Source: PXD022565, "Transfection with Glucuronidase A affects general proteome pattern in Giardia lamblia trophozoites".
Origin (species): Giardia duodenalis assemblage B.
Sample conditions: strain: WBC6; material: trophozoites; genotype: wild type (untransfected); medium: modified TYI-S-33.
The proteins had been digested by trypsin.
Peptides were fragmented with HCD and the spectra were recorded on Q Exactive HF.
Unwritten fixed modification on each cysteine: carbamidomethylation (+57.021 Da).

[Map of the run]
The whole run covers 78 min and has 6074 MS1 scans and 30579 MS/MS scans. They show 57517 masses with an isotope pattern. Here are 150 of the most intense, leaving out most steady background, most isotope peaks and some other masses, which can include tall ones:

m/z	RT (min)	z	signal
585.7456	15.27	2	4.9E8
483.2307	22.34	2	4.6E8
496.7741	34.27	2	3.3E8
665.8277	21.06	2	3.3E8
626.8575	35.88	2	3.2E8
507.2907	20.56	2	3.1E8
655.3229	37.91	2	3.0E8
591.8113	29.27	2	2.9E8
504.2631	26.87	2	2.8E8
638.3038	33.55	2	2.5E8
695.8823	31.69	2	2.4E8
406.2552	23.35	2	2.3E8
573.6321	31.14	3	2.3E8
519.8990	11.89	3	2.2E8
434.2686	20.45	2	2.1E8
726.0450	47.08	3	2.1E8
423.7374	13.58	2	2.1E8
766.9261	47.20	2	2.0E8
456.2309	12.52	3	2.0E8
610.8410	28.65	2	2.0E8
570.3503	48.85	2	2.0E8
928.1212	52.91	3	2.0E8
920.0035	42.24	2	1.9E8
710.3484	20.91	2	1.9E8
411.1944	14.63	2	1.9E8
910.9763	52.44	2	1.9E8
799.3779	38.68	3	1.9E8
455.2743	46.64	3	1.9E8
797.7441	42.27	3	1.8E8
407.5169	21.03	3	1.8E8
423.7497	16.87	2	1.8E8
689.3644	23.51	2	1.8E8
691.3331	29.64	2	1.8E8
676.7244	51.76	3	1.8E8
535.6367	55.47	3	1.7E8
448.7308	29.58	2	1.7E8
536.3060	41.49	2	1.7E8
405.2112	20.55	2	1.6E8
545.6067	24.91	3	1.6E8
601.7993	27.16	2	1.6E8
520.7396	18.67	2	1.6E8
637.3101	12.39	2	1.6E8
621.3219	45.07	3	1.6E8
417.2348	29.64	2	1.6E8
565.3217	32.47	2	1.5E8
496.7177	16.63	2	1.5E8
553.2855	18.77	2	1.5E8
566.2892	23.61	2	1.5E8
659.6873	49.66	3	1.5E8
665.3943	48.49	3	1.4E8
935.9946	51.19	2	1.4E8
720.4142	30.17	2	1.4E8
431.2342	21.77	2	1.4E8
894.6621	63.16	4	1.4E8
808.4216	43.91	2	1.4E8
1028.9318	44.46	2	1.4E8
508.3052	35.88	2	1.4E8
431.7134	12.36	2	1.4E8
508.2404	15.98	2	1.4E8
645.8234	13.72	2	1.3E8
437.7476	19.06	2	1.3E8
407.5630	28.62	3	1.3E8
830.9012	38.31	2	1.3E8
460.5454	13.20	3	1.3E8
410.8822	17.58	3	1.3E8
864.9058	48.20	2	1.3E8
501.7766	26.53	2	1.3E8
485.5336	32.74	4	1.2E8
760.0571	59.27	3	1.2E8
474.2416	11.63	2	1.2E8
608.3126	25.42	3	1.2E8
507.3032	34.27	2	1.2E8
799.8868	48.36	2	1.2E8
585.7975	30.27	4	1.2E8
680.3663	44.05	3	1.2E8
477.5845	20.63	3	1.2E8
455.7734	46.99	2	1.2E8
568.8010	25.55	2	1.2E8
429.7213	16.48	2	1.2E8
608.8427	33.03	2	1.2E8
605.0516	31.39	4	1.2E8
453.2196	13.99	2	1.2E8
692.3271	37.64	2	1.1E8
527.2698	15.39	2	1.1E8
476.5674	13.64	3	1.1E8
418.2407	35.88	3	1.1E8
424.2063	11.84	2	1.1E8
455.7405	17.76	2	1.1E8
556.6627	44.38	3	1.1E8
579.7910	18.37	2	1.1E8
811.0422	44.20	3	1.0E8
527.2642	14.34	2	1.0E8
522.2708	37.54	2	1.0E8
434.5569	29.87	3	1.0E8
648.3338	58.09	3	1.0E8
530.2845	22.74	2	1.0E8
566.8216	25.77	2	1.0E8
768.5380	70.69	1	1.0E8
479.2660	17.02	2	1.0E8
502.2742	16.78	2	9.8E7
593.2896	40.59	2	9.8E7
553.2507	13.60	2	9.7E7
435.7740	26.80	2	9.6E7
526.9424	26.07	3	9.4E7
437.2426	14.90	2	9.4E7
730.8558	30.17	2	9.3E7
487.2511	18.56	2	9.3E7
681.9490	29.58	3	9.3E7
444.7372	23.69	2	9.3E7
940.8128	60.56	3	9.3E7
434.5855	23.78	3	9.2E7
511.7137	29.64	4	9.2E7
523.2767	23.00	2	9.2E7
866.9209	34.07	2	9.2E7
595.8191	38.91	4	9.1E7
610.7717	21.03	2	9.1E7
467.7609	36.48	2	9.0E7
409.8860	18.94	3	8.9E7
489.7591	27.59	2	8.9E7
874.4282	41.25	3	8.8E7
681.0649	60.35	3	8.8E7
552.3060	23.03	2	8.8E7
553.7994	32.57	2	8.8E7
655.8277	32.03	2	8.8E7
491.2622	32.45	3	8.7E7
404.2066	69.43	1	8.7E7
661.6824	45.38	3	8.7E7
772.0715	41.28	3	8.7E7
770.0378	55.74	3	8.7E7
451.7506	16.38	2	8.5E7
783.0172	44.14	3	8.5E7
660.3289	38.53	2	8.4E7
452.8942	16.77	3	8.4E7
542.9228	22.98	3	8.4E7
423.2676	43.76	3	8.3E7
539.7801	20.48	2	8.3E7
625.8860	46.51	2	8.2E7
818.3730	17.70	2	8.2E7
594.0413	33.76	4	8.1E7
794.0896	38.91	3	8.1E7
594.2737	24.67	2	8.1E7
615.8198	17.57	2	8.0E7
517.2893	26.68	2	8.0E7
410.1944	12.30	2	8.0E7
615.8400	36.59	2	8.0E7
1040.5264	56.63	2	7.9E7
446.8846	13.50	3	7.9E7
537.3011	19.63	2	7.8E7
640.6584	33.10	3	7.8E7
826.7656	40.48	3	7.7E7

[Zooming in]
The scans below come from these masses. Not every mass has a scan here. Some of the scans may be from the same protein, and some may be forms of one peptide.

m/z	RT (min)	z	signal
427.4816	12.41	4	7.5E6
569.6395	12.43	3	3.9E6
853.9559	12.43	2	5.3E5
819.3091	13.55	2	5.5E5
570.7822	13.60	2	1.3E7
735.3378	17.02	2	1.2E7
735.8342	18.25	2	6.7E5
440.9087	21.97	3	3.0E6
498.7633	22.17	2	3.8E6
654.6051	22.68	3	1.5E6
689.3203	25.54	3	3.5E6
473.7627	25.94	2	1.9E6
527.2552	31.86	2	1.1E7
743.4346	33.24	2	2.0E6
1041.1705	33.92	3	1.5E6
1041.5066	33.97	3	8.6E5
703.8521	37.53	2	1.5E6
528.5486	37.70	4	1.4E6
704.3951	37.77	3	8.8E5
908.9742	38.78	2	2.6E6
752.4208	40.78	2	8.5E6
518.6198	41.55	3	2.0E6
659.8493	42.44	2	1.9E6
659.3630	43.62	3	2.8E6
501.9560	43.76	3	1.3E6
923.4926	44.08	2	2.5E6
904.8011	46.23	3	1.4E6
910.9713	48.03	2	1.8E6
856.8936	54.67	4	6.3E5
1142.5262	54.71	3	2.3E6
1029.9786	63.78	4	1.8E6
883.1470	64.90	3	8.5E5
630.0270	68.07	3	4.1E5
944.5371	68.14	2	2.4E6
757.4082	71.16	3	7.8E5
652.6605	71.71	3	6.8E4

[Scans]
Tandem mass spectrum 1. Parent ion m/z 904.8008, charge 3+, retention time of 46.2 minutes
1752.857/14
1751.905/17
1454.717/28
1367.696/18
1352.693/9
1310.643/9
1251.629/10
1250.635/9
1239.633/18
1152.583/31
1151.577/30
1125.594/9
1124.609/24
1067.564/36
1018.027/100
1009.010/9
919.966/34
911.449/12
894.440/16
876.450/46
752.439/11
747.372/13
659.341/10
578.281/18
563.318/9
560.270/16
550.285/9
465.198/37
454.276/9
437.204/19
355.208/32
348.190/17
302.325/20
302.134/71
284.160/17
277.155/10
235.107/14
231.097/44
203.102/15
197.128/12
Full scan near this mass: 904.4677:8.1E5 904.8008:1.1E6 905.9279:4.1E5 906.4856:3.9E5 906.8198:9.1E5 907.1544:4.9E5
Suggested sequence: TEAYIVPVSPSLSGADGSEVNALVHAK with an M+1 precursor
Certainty: fairly high
Labelled peaks: 197.128 = int. VP, 203.102 = a2, 231.097 = b2, 235.107 = int. AY, 277.155 = int. YI, 284.160 = int. PVS, 302.134 = b3, 348.190 = int. AYI, 355.208 = y3, 437.204 = a4, 454.276 = y4, 465.198 = b4, 550.285 = a5, 560.270 = b5-H2O, 578.281 = b5, 659.341 = b6-H2O, 752.439 = y7, 876.450 = y18++, 911.449 = y19-NH3++, 919.966 = y19++, 1009.010 = y21-H2O++, 1018.027 = y21++, 1124.609 = y11, 1239.633 = y12, 1367.696 = y14, 1454.717 = y15, 1751.905 = y18

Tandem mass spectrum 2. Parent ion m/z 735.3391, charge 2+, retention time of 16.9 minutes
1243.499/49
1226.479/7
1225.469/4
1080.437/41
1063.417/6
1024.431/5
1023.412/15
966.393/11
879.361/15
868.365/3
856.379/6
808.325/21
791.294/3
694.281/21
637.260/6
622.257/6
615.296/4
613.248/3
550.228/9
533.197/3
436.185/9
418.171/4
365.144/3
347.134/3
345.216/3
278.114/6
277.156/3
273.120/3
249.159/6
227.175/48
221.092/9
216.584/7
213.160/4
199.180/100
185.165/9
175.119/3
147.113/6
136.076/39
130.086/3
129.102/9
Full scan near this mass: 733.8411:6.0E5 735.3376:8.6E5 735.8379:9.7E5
Suggested sequence: IIYGGSANGSNCEK
Certainty: high
Labelled peaks: 129.102 = y1-H2O, 130.086 = y1-NH3, 136.076 = imm. Y, 147.113 = y1, 199.180 = a2, 221.092 = int. YG, 227.175 = b2, 249.159 = int. IY-CO, 273.120 = int. SAN, 277.156 = int. IY, 278.114 = int. YGG, 365.144 = int. YGGS, 418.171 = y3-H2O, 436.185 = y3, 533.197 = y4-NH3, 550.228 = y4, 613.248 = y12-H2O++, 622.257 = y12++, 637.260 = y5, 694.281 = y6, 791.294 = y7-NH3, 808.325 = y7, 879.361 = y8, 966.393 = y9, 1023.412 = y10, 1063.417 = y11-NH3, 1080.437 = y11, 1226.479 = y12-NH3, 1243.499 = y12

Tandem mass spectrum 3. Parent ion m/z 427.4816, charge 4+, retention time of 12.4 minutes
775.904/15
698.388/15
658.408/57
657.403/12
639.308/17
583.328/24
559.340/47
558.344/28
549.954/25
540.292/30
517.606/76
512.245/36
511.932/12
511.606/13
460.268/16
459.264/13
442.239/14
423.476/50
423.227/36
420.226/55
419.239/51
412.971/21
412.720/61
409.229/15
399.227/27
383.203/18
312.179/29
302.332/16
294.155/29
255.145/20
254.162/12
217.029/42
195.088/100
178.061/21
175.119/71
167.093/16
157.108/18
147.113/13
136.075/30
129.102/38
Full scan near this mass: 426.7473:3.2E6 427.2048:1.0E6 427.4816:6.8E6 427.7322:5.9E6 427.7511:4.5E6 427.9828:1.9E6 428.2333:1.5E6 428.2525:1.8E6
Suggested sequence: RPEEVTRPGERPQR
Certainty: fairly high
Labelled peaks: 157.108 = y1-H2O, 175.119 = y1, 254.162 = b2, 383.203 = b3, 399.227 = y10+++, 420.226 = y7++, 423.227 = parent-NH3++++, 423.476 = parent-NH3++++ isotope, 442.239 = y11+++, 511.606 = b13+++, 512.245 = b4, 517.606 = y13+++, 540.292 = y9-NH3++, 775.904 = y13++

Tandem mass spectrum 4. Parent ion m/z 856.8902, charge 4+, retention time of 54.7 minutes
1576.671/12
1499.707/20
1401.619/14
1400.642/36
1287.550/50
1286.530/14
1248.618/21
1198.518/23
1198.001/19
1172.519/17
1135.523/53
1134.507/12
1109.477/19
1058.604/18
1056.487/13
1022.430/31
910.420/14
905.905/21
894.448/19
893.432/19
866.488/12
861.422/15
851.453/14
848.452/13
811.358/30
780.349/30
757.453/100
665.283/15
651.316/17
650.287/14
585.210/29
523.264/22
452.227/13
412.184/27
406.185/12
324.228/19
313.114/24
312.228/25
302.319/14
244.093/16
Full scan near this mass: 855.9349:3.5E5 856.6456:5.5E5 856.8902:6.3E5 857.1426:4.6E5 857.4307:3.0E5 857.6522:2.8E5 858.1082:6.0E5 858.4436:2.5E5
Suggested sequence: DQSVLPLLYPEQDDPHFEGFADVCQAYNR with an M+1 precursor
Certainty: low
Alternative assignments: DQSVLPLLYPEQ(+0.98)DDPHFEGFADVCQAYNR, very low
Either deamidation, or the instrument picked a heavier isotope.
Labelled peaks for the leading candidate: 244.093 = b2, 313.114 = b3-H2O, 324.228 = int. LPL, 406.185 = y6++, 412.184 = b4-H2O, 452.227 = y3, 523.264 = y4, 651.316 = y5, 811.358 = y6, 866.488 = b8, 905.905 = y15++, 910.420 = y7, 1198.001 = y20++, 1576.671 = y13

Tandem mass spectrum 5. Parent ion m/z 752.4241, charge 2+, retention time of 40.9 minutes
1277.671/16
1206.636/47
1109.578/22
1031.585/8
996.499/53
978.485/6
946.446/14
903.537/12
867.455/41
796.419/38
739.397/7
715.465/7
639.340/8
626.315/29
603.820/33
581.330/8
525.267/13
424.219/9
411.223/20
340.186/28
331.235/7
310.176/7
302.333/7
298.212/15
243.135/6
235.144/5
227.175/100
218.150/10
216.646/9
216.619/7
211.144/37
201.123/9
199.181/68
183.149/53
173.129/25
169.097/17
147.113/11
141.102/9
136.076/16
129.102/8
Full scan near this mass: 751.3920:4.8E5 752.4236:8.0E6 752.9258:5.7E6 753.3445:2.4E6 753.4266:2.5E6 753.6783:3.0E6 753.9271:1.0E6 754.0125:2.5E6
Suggested sequence: ILAPLEAGITTNYK
Certainty: high
Labelled peaks: 129.102 = y1-H2O, 136.076 = imm. Y, 141.102 = int. AP-CO, 147.113 = y1, 169.097 = int. AP, 183.149 = int. PL-CO, 199.181 = a2, 211.144 = int. PL, 227.175 = b2, 243.135 = int. LE, 298.212 = b3, 310.176 = y2, 340.186 = int. PLE, 411.223 = int. APLE, 424.219 = y3, 525.267 = y4, 581.330 = int. PLEAGI, 603.820 = y11++, 626.315 = y5, 639.340 = y12++, 739.397 = y6, 796.419 = y7, 867.455 = y8, 978.485 = y9-H2O, 996.499 = y9, 1109.578 = y10, 1206.636 = y11, 1277.671 = y12

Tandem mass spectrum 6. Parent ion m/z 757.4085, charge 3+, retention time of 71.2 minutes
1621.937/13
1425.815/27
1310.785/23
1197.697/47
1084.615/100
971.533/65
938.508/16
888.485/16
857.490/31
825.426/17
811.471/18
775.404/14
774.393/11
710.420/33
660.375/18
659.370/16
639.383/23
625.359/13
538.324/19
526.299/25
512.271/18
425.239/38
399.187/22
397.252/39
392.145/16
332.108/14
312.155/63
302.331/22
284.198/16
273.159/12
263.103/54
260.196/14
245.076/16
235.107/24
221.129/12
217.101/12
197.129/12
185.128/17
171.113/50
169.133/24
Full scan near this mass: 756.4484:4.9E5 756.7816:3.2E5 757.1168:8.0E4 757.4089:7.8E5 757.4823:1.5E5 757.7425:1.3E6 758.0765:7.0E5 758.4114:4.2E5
Suggested sequence: GLFDESPVDLILNFALEHIK
Certainty: high
Labelled peaks: 169.133 = int. PV-CO, 171.113 = b2, 185.128 = int. AL, 197.129 = int. PV, 235.107 = int. FD-CO, 245.076 = int. DE, 260.196 = y2, 263.103 = int. FD, 312.155 = int. PVD, 332.108 = int. DES, 392.145 = int. FDE, 397.252 = y3, 399.187 = int. SPVD, 425.239 = int. PVDL, 526.299 = y4, 538.324 = int. PVDLI, 639.383 = y5, 710.420 = y6, 811.471 = y14++, 857.490 = y7, 971.533 = y8, 1084.615 = y9, 1197.697 = y10, 1310.785 = y11, 1425.815 = y12, 1621.937 = y14

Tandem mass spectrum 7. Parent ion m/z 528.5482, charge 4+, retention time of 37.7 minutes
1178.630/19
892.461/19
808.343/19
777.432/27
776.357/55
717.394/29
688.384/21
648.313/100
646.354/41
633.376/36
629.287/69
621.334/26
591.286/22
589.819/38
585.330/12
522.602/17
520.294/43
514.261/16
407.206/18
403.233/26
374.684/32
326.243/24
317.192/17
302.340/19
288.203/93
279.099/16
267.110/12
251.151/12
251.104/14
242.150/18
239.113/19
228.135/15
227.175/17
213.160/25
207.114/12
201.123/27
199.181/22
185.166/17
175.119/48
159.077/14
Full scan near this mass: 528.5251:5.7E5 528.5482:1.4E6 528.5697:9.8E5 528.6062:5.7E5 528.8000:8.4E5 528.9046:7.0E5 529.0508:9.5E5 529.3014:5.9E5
Suggested sequence: GAVLQLHTIPINHATIDAAR
Certainty: fairly high
Labelled peaks: 175.119 = y1, 228.135 = b3, 317.192 = y3, 589.819 = y11++, 646.354 = y6, 717.394 = y7, 1178.630 = y11

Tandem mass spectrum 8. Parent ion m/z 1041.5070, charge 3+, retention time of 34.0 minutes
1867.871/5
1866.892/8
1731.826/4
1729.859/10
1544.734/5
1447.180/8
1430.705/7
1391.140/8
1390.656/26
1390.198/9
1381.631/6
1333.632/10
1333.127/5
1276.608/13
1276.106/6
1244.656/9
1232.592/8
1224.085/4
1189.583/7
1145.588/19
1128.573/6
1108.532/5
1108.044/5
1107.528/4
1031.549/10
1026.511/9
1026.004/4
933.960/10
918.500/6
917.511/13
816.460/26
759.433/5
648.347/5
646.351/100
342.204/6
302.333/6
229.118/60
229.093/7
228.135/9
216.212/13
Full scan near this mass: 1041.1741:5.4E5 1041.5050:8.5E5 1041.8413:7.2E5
Suggested sequence: VEINNSSYYAIHGQNGEVNNTGIPTTTAR with an M+2 precursor
Certainty: medium
Alternative assignments: VEIN(+0.98)NSSYYAIHGQNGEVNNTGIPTTTAR with an M+1 precursor, very low; VEINN(+0.98)SSYYAIHGQNGEVNNTGIPTTTAR with an M+1 precursor, very low
Either deamidation, or the instrument picked a heavier isotope.
Labelled peaks for the leading candidate: 228.135 = int. IN, 229.093 = int. NN, 229.118 = b2, 342.204 = b3, 646.351 = y6, 759.433 = y7, 816.460 = y8, 917.511 = y9, 933.960 = y18++, 1026.004 = y20++, 1026.511 = y20++ isotope, 1031.549 = y10, 1107.528 = y21++, 1128.573 = y11-NH3, 1145.588 = y11, 1224.085 = y23-NH3++, 1232.592 = y23++, 1244.656 = y12, 1276.106 = y24++, 1276.608 = y24++ isotope, 1333.127 = y25++, 1333.632 = y25++ isotope, 1381.631 = y26-NH3++, 1430.705 = y14, 1729.859 = y17, 1866.892 = y18

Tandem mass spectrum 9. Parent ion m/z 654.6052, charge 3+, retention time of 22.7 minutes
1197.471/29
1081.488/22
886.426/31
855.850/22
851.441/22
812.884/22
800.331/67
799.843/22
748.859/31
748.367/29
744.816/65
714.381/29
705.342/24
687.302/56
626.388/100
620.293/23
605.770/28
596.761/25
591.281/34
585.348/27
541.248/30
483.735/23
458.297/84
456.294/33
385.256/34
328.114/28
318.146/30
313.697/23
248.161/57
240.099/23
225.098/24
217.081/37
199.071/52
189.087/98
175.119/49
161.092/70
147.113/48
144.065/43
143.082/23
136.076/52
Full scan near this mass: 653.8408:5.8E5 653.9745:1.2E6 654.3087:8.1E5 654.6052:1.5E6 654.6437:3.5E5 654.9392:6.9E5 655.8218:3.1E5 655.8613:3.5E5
Suggested sequence: DTEQDYEDDHEEAPIR
Certainty: high
Labelled peaks: 136.076 = imm. Y, 175.119 = y1, 189.087 = a2, 199.071 = b2-H2O, 217.081 = b2, 328.114 = b3-H2O, 385.256 = y3, 456.294 = y4, 483.735 = y8++, 541.248 = y9++, 596.761 = y10-H2O++, 605.770 = y10++, 687.302 = y11++, 714.381 = y6, 744.816 = y12++, 799.843 = y13-H2O++, 800.331 = y13-NH3++, 851.441 = y7, 1081.488 = y9

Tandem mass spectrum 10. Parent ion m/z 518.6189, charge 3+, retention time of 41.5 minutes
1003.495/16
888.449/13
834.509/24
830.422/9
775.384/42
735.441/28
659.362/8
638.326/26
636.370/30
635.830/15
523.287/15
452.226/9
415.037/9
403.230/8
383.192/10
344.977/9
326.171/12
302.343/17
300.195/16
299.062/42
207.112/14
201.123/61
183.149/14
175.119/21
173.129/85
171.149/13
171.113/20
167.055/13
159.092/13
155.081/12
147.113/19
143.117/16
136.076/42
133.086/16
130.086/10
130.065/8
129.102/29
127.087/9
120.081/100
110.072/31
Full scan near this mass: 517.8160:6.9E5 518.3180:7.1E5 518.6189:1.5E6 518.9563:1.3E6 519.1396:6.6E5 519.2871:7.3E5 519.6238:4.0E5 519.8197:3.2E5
Suggested sequence: IGIGPIDIHSVYNR
Certainty: high
Labelled peaks: 110.072 = imm. H, 136.076 = imm. Y, 143.117 = a2, 171.113 = b2, 175.119 = y1, 326.171 = int. PID, 383.192 = int. GPID, 452.226 = y3, 635.830 = y11++, 638.326 = y5, 775.384 = y6, 1003.495 = y8
Probably mixed in: SLVVITAGFK/2 at m/z 517.82, with 147.113 = y1, 201.123 = b2, 523.287 = y5, 636.370 = y6, 735.441 = y7, 834.509 = y8

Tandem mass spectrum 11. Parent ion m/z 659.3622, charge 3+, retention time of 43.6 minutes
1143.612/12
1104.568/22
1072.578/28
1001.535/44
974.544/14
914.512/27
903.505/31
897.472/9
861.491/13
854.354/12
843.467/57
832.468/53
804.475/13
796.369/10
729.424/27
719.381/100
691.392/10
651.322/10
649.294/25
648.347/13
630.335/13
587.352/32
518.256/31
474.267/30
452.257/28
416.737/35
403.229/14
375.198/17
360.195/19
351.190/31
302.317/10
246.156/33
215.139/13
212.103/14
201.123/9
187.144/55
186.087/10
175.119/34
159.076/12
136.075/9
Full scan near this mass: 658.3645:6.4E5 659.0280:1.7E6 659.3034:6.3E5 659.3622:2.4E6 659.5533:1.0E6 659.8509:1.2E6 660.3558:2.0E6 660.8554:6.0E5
Suggested sequence: RYAVASALAASANAALVEAR with an M+1 precursor
Certainty: high
Labelled peaks: 136.075 = imm. Y, 159.076 = int. AS, 175.119 = y1, 186.087 = int. AN, 246.156 = y2, 351.190 = b7-H2O++, 360.195 = b7++, 375.198 = y3, 416.737 = b8++, 452.257 = b9++, 474.267 = y4, 587.352 = y5, 630.335 = b6-H2O, 648.347 = b6, 691.392 = a7, 719.381 = b7, 729.424 = y7, 804.475 = a8, 832.468 = b8, 843.467 = y8, 897.472 = y9-NH3, 903.505 = b9, 914.512 = y9, 974.544 = b10, 1001.535 = y10, 1072.578 = y11, 1143.612 = y12

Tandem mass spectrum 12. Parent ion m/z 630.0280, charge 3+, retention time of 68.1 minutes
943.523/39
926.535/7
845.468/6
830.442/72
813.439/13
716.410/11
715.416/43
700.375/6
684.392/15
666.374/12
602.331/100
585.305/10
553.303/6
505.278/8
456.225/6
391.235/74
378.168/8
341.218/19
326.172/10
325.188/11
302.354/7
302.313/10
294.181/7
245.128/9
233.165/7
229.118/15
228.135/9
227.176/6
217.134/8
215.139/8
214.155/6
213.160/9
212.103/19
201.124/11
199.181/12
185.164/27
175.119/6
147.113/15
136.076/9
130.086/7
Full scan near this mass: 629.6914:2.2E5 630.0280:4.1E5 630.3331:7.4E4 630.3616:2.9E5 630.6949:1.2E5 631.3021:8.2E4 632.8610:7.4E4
Suggested sequence: LVQLTEFLIDLPNPFK with an M+1 precursor
Certainty: high
Labelled peaks: 130.086 = y1-NH3, 147.113 = y1, 185.164 = a2, 199.181 = int. LI-CO, 201.124 = int. ID-CO, 212.103 = int. PN, 213.160 = b2, 215.139 = int. LT, 217.134 = int. PF-CO, 227.176 = int. LI, 228.135 = int. VQ, 229.118 = int. ID, 245.128 = int. PF, 294.181 = y2, 325.188 = int. LPN, 326.172 = int. DLP, 341.218 = b3, 378.168 = int. TEF, 391.235 = y3, 456.225 = int. PNPF, 505.278 = y4, 585.305 = y5-NH3, 602.331 = y5, 684.392 = b6, 715.416 = y6, 830.442 = y7, 926.535 = b8-H2O, 943.523 = y8

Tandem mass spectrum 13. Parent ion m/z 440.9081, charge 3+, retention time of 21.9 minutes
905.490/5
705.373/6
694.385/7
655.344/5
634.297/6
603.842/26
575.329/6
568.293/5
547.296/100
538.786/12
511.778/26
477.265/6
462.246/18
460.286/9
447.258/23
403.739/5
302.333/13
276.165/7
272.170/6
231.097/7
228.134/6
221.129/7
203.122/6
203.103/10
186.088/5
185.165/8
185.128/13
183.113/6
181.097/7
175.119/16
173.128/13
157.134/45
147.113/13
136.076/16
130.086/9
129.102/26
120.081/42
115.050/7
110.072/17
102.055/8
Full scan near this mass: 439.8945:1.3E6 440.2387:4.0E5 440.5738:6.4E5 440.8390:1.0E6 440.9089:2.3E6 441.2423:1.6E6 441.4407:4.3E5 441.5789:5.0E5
Suggested sequence: ALTESLEVSKDK with an M+1 precursor
Certainty: fairly high
Labelled peaks: 102.055 = imm. E, 129.102 = y1-H2O, 130.086 = y1-NH3, 147.113 = y1, 157.134 = a2, 185.128 = b2, 477.265 = y4, 568.293 = y10++, 705.373 = y6, 905.490 = y8

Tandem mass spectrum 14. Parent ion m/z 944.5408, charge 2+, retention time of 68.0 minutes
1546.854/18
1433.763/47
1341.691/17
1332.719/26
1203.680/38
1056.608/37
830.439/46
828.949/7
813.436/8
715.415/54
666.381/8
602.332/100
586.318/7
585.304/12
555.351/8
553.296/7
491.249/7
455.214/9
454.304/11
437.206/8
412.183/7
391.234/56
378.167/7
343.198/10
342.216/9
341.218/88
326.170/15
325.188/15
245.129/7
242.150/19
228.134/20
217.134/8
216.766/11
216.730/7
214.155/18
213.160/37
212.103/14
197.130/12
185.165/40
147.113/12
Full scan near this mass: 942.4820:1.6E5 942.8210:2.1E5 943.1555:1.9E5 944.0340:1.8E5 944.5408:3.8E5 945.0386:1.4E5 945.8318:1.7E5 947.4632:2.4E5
Suggested sequence: LVQLTEFLIDLPNPFK with an M+1 precursor
Certainty: high
Labelled peaks: 147.113 = y1, 185.165 = a2, 212.103 = int. PN, 213.160 = b2, 214.155 = int. QL-CO, 217.134 = int. PF-CO, 228.134 = int. VQ, 242.150 = int. QL, 245.129 = int. PF, 325.188 = int. LPN, 326.170 = int. DLP, 341.218 = b3, 343.198 = int. QLT, 378.167 = int. TEF, 391.234 = y3, 454.304 = b4, 491.249 = int. LTEF, 555.351 = b5, 585.304 = y5-NH3, 602.332 = y5, 666.381 = b6-H2O, 715.415 = y6, 828.949 = y14-H2O++, 830.439 = y7, 1056.608 = y9, 1203.680 = y10, 1332.719 = y11, 1433.763 = y12, 1546.854 = y13

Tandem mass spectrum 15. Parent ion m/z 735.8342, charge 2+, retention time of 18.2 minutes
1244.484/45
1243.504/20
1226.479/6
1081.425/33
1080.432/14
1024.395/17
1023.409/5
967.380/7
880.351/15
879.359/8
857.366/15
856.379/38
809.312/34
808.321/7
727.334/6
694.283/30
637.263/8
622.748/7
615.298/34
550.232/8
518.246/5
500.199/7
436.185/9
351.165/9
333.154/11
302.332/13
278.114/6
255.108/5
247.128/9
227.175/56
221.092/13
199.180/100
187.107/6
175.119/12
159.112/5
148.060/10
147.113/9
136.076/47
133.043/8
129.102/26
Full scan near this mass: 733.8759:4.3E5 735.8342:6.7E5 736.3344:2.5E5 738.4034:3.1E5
Against scan 2, this peptide measures about 0.99 Da heavier. Shared peaks include scan 2's b2, y1, y3, y4, y5 and y6. Shifted by that mass: scan 2's y7 to 809.312, y8 to 880.351, y9 to 967.380, y10 to 1024.395, y11 to 1081.425.
Suggested sequence: IIYGGSAN(+0.98)GSNCEK
Certainty: high
Labelled peaks: 129.102 = y1-H2O, 133.043 = imm. C(cam), 136.076 = imm. Y, 147.113 = y1, 199.180 = a2, 221.092 = int. YG, 227.175 = b2, 278.114 = int. YGG, 436.185 = y3, 550.232 = y4, 622.748 = y12++, 637.263 = y5, 694.283 = y6, 809.312 = y7, 880.351 = y8, 967.380 = y9, 1024.395 = y10, 1081.425 = y11, 1226.479 = y12-H2O, 1244.484 = y12

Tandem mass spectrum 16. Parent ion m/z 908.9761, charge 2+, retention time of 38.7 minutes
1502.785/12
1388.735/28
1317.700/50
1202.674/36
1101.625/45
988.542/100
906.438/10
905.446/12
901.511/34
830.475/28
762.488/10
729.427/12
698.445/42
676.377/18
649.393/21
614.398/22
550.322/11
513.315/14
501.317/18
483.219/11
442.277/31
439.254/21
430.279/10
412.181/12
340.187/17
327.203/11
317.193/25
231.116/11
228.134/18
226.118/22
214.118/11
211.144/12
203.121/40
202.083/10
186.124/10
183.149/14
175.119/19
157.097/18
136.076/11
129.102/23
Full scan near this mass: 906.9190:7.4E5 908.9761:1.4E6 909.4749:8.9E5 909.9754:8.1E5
Suggested sequence: GVASNADTLSATDIAIAAR
Certainty: high
Labelled peaks: 129.102 = a2, 157.097 = b2, 175.119 = y1, 202.083 = int. SN, 228.134 = b3, 317.193 = y3, 327.203 = int. AIAA, 412.181 = b5-NH3, 430.279 = y4, 483.219 = b6-NH3, 501.317 = y5, 614.398 = y6, 729.427 = y7, 830.475 = y8, 901.511 = y9, 988.542 = y10, 1101.625 = y11, 1202.674 = y12, 1317.700 = y13, 1388.735 = y14, 1502.785 = y15

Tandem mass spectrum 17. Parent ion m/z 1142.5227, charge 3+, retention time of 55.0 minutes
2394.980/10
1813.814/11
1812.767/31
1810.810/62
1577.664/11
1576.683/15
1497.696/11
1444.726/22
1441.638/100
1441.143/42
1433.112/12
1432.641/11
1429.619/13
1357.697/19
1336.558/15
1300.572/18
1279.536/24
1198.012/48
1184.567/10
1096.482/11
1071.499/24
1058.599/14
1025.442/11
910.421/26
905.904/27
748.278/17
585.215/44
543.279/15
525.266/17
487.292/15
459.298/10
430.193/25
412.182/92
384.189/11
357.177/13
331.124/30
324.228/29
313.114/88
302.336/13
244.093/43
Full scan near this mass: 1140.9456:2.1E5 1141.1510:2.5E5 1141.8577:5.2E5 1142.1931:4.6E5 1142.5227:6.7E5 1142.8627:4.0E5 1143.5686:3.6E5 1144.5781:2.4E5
Suggested sequence: DQSVLPLLYPEQDDPHFEGFADVCQAYNR with an M+2 precursor
Certainty: fairly high
Labelled peaks: 244.093 = b2, 313.114 = b3-H2O, 324.228 = int. LPL, 331.124 = b3, 412.182 = b4-H2O, 430.193 = b4, 487.292 = int. PLLY, 525.266 = b5-H2O, 543.279 = b5, 585.215 = int. PEQDD, 905.904 = y15++, 910.421 = y7, 1025.442 = y8, 1096.482 = y9, 1198.012 = y20++, 1279.536 = y21++, 1300.572 = y11, 1429.619 = y12, 1432.641 = y24-NH3++, 1441.143 = y24++, 1441.638 = y24++ isotope, 1497.696 = y25++, 1576.683 = y13, 1810.810 = y15, 2394.980 = y20

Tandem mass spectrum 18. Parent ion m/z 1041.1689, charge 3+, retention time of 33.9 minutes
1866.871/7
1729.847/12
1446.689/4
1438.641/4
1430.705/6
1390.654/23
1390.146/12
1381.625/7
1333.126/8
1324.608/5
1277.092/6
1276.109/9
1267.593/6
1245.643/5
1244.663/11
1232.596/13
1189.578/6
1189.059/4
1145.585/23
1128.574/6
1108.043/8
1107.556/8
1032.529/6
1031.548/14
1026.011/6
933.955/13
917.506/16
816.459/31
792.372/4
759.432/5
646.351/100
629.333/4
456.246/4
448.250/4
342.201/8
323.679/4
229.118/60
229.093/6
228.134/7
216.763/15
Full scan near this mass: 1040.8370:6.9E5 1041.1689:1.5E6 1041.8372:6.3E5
Suggested sequence: VEINNSSYYAIHGQNGEVNNTGIPTTTAR with an M+1 precursor
Certainty: fairly high
Labelled peaks: 228.134 = int. IN, 229.093 = int. NN, 229.118 = b2, 323.679 = y6++, 342.201 = b3, 448.250 = y4, 456.246 = b4, 629.333 = y6-NH3, 646.351 = y6, 759.432 = y7, 816.459 = y8, 917.506 = y9, 933.955 = y18++, 1026.011 = y20++, 1031.548 = y10, 1107.556 = y21++, 1128.574 = y11-NH3, 1145.585 = y11, 1189.059 = y22++, 1232.596 = y23++, 1244.663 = y12, 1267.593 = y24-NH3++, 1276.109 = y24++, 1324.608 = y25-NH3++, 1333.126 = y25++, 1381.625 = y26-NH3++, 1390.146 = y26++, 1390.654 = y26++ isotope, 1430.705 = y14, 1446.689 = y27++, 1729.847 = y17, 1866.871 = y18

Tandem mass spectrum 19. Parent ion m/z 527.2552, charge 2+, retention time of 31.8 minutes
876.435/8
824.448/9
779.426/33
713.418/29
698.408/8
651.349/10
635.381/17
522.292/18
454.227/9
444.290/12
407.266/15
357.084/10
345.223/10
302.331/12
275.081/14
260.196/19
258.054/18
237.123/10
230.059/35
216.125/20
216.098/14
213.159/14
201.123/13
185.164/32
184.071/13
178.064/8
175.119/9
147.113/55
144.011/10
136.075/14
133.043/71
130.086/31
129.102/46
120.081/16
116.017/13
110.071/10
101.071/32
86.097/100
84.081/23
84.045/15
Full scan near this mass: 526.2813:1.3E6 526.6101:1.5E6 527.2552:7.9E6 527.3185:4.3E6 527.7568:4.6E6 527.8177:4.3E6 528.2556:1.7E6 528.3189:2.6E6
Suggested sequence: CNGSLDFIK
Certainty: high
Labelled peaks: 84.081 = imm. K-NH3, 86.097 = imm. L/I, 120.081 = imm. F, 129.102 = y1-H2O, 130.086 = y1-NH3, 133.043 = a1, 147.113 = y1, 201.123 = int. SL, 258.054 = b2-NH3, 260.196 = y2, 275.081 = b2, 407.266 = y3, 522.292 = y4, 635.381 = y5, 779.426 = y7, 876.435 = y8-NH3

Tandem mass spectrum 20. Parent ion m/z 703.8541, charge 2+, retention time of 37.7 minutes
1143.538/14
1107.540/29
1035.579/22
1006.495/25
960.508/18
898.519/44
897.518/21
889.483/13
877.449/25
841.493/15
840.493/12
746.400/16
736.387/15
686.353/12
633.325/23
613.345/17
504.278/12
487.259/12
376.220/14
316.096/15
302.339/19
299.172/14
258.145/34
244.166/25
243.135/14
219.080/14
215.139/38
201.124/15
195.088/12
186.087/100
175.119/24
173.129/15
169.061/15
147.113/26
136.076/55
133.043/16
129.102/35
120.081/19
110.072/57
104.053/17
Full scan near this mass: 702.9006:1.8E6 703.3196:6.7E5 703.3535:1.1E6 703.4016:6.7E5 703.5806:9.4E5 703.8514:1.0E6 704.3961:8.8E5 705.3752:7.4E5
Suggested sequence: no peptide assigned
Some peaks fit a peptide that may have been co-isolated: ANLTEMLEQTQK/2 at m/z 703.35, with 147.113 = y1, 186.087 = b2, 299.172 = b3, 376.220 = y3, 504.278 = y4, 633.325 = y5, 746.400 = y6, 877.449 = y7, 1107.540 = y9

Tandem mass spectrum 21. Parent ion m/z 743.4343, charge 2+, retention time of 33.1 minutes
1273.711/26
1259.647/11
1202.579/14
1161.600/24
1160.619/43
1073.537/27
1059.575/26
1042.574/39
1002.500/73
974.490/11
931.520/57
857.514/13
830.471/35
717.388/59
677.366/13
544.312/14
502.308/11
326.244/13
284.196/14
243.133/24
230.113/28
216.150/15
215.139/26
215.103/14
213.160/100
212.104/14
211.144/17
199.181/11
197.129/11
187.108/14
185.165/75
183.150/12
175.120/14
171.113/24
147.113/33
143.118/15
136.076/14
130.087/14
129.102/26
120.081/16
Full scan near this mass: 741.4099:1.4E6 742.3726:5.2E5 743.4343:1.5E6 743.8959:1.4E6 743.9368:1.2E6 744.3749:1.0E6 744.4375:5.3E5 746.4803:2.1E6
Suggested sequence: LVLTQTLSQQQVK
Certainty: high
Labelled peaks: 129.102 = y1-H2O, 130.087 = y1-NH3, 147.113 = y1, 185.165 = a2, 197.129 = int. LT-H2O, 212.104 = int. TQ-H2O, 213.160 = b2, 215.139 = int. LT, 230.113 = int. TQ, 326.244 = b3, 717.388 = y6, 830.471 = y7, 931.520 = y8, 1059.575 = y9, 1160.619 = y10, 1273.711 = y11

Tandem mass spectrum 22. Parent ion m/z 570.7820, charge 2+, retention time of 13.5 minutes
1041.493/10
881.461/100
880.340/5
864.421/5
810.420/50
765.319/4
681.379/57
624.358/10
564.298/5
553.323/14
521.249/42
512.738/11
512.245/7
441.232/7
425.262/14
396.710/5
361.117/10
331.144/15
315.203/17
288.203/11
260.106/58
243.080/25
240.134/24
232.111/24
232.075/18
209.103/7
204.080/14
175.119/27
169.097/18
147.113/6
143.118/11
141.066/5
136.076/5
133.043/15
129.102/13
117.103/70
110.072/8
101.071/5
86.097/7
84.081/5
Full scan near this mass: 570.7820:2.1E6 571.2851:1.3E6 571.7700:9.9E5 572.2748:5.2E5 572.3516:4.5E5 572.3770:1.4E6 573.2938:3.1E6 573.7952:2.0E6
Suggested sequence: VCAEGAQHIR
Certainty: high
Labelled peaks: 86.097 = imm. L/I, 101.071 = imm. Q, 110.072 = imm. H, 133.043 = imm. C(cam), 175.119 = y1, 204.080 = int. CA-CO, 232.075 = int. CA, 232.111 = a2, 260.106 = b2, 288.203 = y2, 331.144 = b3, 361.117 = int. CAE, 396.710 = y7-H2O++, 425.262 = y3, 441.232 = y8++, 512.245 = y9-H2O++, 512.738 = y9-NH3++, 521.249 = y9++, 553.323 = y4, 624.358 = y5, 681.379 = y6, 810.420 = y7, 881.461 = y8, 1041.493 = y9

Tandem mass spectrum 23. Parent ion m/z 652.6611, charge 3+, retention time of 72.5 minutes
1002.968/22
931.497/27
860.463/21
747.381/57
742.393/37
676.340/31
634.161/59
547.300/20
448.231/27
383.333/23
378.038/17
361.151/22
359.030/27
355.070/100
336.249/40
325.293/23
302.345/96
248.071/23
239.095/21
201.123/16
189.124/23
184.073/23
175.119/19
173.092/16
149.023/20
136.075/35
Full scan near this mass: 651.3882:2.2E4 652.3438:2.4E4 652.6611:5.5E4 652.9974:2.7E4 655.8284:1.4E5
Suggested sequence: unidentified

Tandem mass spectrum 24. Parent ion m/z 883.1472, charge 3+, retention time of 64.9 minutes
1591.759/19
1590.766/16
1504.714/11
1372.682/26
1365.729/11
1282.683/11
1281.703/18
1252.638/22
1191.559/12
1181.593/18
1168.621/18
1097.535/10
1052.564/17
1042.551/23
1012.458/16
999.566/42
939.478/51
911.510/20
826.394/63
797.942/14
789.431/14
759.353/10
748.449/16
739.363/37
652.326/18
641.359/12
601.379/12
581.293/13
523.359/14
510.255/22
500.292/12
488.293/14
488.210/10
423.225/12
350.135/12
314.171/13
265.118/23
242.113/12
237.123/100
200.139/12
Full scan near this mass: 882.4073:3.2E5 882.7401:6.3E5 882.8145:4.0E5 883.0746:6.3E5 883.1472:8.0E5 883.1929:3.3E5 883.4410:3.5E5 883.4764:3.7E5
Suggested sequence: LAKPLPSSESSAILAELISSAASFEK with an M+1 precursor
Certainty: high
Labelled peaks: 200.139 = int. AK, 314.171 = int. LAE, 423.225 = y3, 510.255 = y4, 523.359 = b5, 581.293 = y5, 641.359 = b13++, 652.326 = y6, 739.363 = y7, 789.431 = b16-NH3++, 797.942 = b16++, 826.394 = y8, 939.478 = y9, 1052.564 = y10, 1168.621 = b12, 1181.593 = y11, 1252.638 = y12, 1281.703 = b13, 1365.729 = y13

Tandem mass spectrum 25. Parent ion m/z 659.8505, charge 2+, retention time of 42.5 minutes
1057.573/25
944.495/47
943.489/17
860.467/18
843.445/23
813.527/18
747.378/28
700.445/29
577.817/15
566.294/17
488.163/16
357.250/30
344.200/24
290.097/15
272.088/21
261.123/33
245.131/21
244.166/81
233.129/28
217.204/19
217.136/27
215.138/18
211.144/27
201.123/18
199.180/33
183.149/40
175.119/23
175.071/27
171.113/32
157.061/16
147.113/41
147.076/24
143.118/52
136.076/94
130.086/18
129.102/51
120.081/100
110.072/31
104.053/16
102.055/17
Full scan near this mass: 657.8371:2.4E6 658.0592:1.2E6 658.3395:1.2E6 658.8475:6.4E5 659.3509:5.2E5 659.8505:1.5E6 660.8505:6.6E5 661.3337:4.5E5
Suggested sequence: SSDSEIVMILPK
Certainty: high
Labelled peaks: 102.055 = imm. E, 104.053 = imm. M, 129.102 = y1-H2O, 130.086 = y1-NH3, 147.076 = a2, 147.113 = y1, 157.061 = b2-H2O, 175.071 = b2, 244.166 = y2, 272.088 = b3-H2O, 290.097 = b3, 344.200 = int. IVM, 357.250 = y3, 488.163 = b5-H2O, 700.445 = y6, 813.527 = y7

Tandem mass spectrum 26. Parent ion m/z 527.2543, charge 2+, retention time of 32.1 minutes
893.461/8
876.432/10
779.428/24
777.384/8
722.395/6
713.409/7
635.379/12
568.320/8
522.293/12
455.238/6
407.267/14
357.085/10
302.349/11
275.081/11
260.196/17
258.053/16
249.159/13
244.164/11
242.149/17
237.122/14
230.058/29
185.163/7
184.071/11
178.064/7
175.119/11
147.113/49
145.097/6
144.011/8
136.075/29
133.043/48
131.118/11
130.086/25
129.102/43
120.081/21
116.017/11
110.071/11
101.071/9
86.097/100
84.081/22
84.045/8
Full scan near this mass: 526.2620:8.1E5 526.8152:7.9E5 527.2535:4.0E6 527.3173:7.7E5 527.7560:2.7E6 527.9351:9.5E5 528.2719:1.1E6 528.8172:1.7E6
The same precursor as scan 19 and at about the same time. Recurring here: that scan's b2, y1, y2, y3, y4, y5 and y7.
Suggested sequence: CNGSLDFIK
Certainty: high
Labelled peaks: 84.081 = imm. K-NH3, 86.097 = imm. L/I, 120.081 = imm. F, 129.102 = y1-H2O, 130.086 = y1-NH3, 133.043 = a1, 147.113 = y1, 258.053 = b2-NH3, 260.196 = y2, 275.081 = b2, 407.267 = y3, 522.293 = y4, 635.379 = y5, 722.395 = y6, 779.428 = y7, 876.432 = y8-NH3, 893.461 = y8

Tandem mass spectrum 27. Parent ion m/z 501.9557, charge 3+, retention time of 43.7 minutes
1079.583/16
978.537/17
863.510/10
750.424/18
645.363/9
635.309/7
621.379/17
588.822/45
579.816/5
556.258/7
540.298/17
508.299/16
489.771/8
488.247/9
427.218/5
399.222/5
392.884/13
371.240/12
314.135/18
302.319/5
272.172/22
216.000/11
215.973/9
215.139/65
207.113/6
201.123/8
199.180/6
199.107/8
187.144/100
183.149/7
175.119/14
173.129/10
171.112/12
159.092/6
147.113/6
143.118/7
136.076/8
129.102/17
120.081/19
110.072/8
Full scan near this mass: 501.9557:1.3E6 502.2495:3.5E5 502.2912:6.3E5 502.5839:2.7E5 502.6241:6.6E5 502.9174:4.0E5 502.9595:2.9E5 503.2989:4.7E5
Suggested sequence: TLLPTDIELHVPR
Certainty: high
Labelled peaks: 110.072 = imm. H, 171.112 = int. PT-CO, 175.119 = y1, 187.144 = a2, 199.107 = int. PT, 215.139 = b2, 272.172 = y2, 314.135 = int. PTD, 371.240 = y3, 392.884 = y10+++, 427.218 = int. LPTD, 489.771 = y8++, 508.299 = y4, 540.298 = y9++, 556.258 = int. PTDIE, 579.816 = y10-H2O++, 588.822 = y10++, 621.379 = y5, 645.363 = y11++, 750.424 = y6, 863.510 = y7, 978.537 = y8, 1079.583 = y9

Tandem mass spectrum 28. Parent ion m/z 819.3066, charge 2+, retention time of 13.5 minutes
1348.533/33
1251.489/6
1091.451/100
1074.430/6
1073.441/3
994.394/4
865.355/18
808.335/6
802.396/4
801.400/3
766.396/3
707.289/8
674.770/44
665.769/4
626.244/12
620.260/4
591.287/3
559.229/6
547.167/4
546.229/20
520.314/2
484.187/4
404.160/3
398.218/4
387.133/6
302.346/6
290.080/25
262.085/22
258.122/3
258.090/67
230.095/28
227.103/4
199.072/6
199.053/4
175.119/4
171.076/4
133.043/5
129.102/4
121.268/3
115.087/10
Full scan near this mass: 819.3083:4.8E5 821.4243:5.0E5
Suggested sequence: CEPCPEGTSGNNCR
Certainty: high
Labelled peaks: 133.043 = a1, 175.119 = y1, 227.103 = int. EP, 230.095 = int. PC-CO, 258.090 = int. PC, 262.085 = a2, 290.080 = b2, 387.133 = b3, 484.187 = int. EPCP, 546.229 = y10++, 547.167 = b4, 620.260 = y5, 626.244 = y11++, 665.769 = y12-H2O++, 674.770 = y12++, 707.289 = y6, 808.335 = y7, 865.355 = y8, 994.394 = y9, 1073.441 = y10-H2O, 1074.430 = y10-NH3, 1091.451 = y10, 1251.489 = y11, 1348.533 = y12

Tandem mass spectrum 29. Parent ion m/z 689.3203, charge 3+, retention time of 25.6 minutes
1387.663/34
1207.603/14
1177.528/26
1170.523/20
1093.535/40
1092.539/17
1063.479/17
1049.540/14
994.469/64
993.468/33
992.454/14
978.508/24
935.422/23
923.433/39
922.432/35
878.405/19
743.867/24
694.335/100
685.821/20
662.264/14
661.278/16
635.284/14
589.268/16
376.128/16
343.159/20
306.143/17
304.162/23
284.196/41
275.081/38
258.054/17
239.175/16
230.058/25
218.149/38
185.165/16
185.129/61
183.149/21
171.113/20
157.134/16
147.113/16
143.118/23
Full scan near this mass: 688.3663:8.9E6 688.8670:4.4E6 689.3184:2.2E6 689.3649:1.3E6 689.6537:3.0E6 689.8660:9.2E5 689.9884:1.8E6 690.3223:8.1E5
Suggested sequence: CNTGFVPINGQCAGKEDAK
Certainty: high
Labelled peaks: 147.113 = y1, 218.149 = y2, 258.054 = b2-NH3, 275.081 = b2, 306.143 = int. TGF, 376.128 = b3, 589.268 = y11++, 661.278 = b6-H2O, 662.264 = b6-NH3, 685.821 = y13-NH3++, 694.335 = y13++, 743.867 = y14++, 878.405 = y8, 1063.479 = y10, 1177.528 = y11, 1387.663 = y13

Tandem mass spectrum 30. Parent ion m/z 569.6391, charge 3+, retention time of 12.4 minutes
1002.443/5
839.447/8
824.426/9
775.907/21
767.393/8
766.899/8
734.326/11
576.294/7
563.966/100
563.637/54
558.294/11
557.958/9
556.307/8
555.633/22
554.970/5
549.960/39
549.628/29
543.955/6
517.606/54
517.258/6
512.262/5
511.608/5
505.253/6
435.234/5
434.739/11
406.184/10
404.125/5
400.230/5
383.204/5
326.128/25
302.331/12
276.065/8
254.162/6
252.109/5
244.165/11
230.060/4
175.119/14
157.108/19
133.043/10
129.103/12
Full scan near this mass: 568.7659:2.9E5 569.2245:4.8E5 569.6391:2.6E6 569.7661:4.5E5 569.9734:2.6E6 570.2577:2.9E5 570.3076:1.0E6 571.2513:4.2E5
Same neutral mass as scan 3, at another charge and at about the same time. The peaks in common include scan 3's b2, b3, y1, y13++ and y13+++.
Suggested sequence: RPEEVTRPGERPQR
Certainty: high
Labelled peaks: 157.108 = y1-H2O, 175.119 = y1, 254.162 = b2, 383.204 = b3, 400.230 = y3, 434.739 = b7++, 517.606 = y13+++, 563.637 = parent-H2O+++, 563.966 = parent-NH3+++, 576.294 = b10++, 766.899 = b13++, 767.393 = y13-NH3++, 775.907 = y13++, 839.447 = y7

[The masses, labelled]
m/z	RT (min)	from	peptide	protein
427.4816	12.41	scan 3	RPEEVTRPGERPQR	-
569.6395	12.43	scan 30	RPEEVTRPGERPQR	-
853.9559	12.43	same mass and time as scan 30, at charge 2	RPEEVTRPGERPQR	-
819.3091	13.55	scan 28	CEPCPEGTSGNNCR	-
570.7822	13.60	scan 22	VCAEGAQHIR	Triosephosphate isomerase (A0A132NPZ5)
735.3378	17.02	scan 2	IIYGGSANGSNCEK	Triosephosphate isomerase (A0A132NPZ5)
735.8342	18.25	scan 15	IIYGGSAN(+0.98)GSNCEK	Triosephosphate isomerase (A0A132NPZ5)
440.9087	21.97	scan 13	ALTESLEVSKDK with an M+1 precursor	-
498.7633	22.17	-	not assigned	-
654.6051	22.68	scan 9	DTEQDYEDDHEEAPIR	-
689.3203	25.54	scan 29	CNTGFVPINGQCAGKEDAK	-
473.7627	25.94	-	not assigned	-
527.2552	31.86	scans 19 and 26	CNGSLDFIK	Triosephosphate isomerase (A0A132NPZ5)
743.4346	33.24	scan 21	LVLTQTLSQQQVK	-
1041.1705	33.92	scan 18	VEINNSSYYAIHGQNGEVNNTGIPTTTAR with an M+1 precursor	-
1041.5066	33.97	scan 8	VEINNSSYYAIHGQNGEVNNTGIPTTTAR with an M+2 precursor (uncertain)	-
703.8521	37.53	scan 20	not assigned	-
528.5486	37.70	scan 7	GAVLQLHTIPINHATIDAAR	-
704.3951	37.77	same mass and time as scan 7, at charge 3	GAVLQLHTIPINHATIDAAR	-
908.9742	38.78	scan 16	GVASNADTLSATDIAIAAR	-
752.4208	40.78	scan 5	ILAPLEAGITTNYK	-
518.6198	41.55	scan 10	IGIGPIDIHSVYNR	-
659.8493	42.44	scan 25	SSDSEIVMILPK	-
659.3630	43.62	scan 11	RYAVASALAASANAALVEAR with an M+1 precursor	-
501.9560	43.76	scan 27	TLLPTDIELHVPR	-
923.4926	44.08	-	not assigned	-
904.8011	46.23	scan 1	TEAYIVPVSPSLSGADGSEVNALVHAK with an M+1 precursor	-
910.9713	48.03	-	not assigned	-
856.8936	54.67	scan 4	DQSVLPLLYPEQDDPHFEGFADVCQAYNR with an M+1 precursor (uncertain)	-
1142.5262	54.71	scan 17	DQSVLPLLYPEQDDPHFEGFADVCQAYNR with an M+2 precursor	-
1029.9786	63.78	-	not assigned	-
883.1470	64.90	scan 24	LAKPLPSSESSAILAELISSAASFEK with an M+1 precursor	-
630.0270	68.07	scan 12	LVQLTEFLIDLPNPFK with an M+1 precursor	-
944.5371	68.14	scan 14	LVQLTEFLIDLPNPFK with an M+1 precursor	-
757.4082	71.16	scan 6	GLFDESPVDLILNFALEHIK	-
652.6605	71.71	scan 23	not assigned	-

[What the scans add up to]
- Scans 2, 15, 19, 22 and 26: 3 peptides of Triosephosphate isomerase (QR46_3913, A0A132NPZ5). These scans cover residues 14-22 and 201-224 of its 257 residues.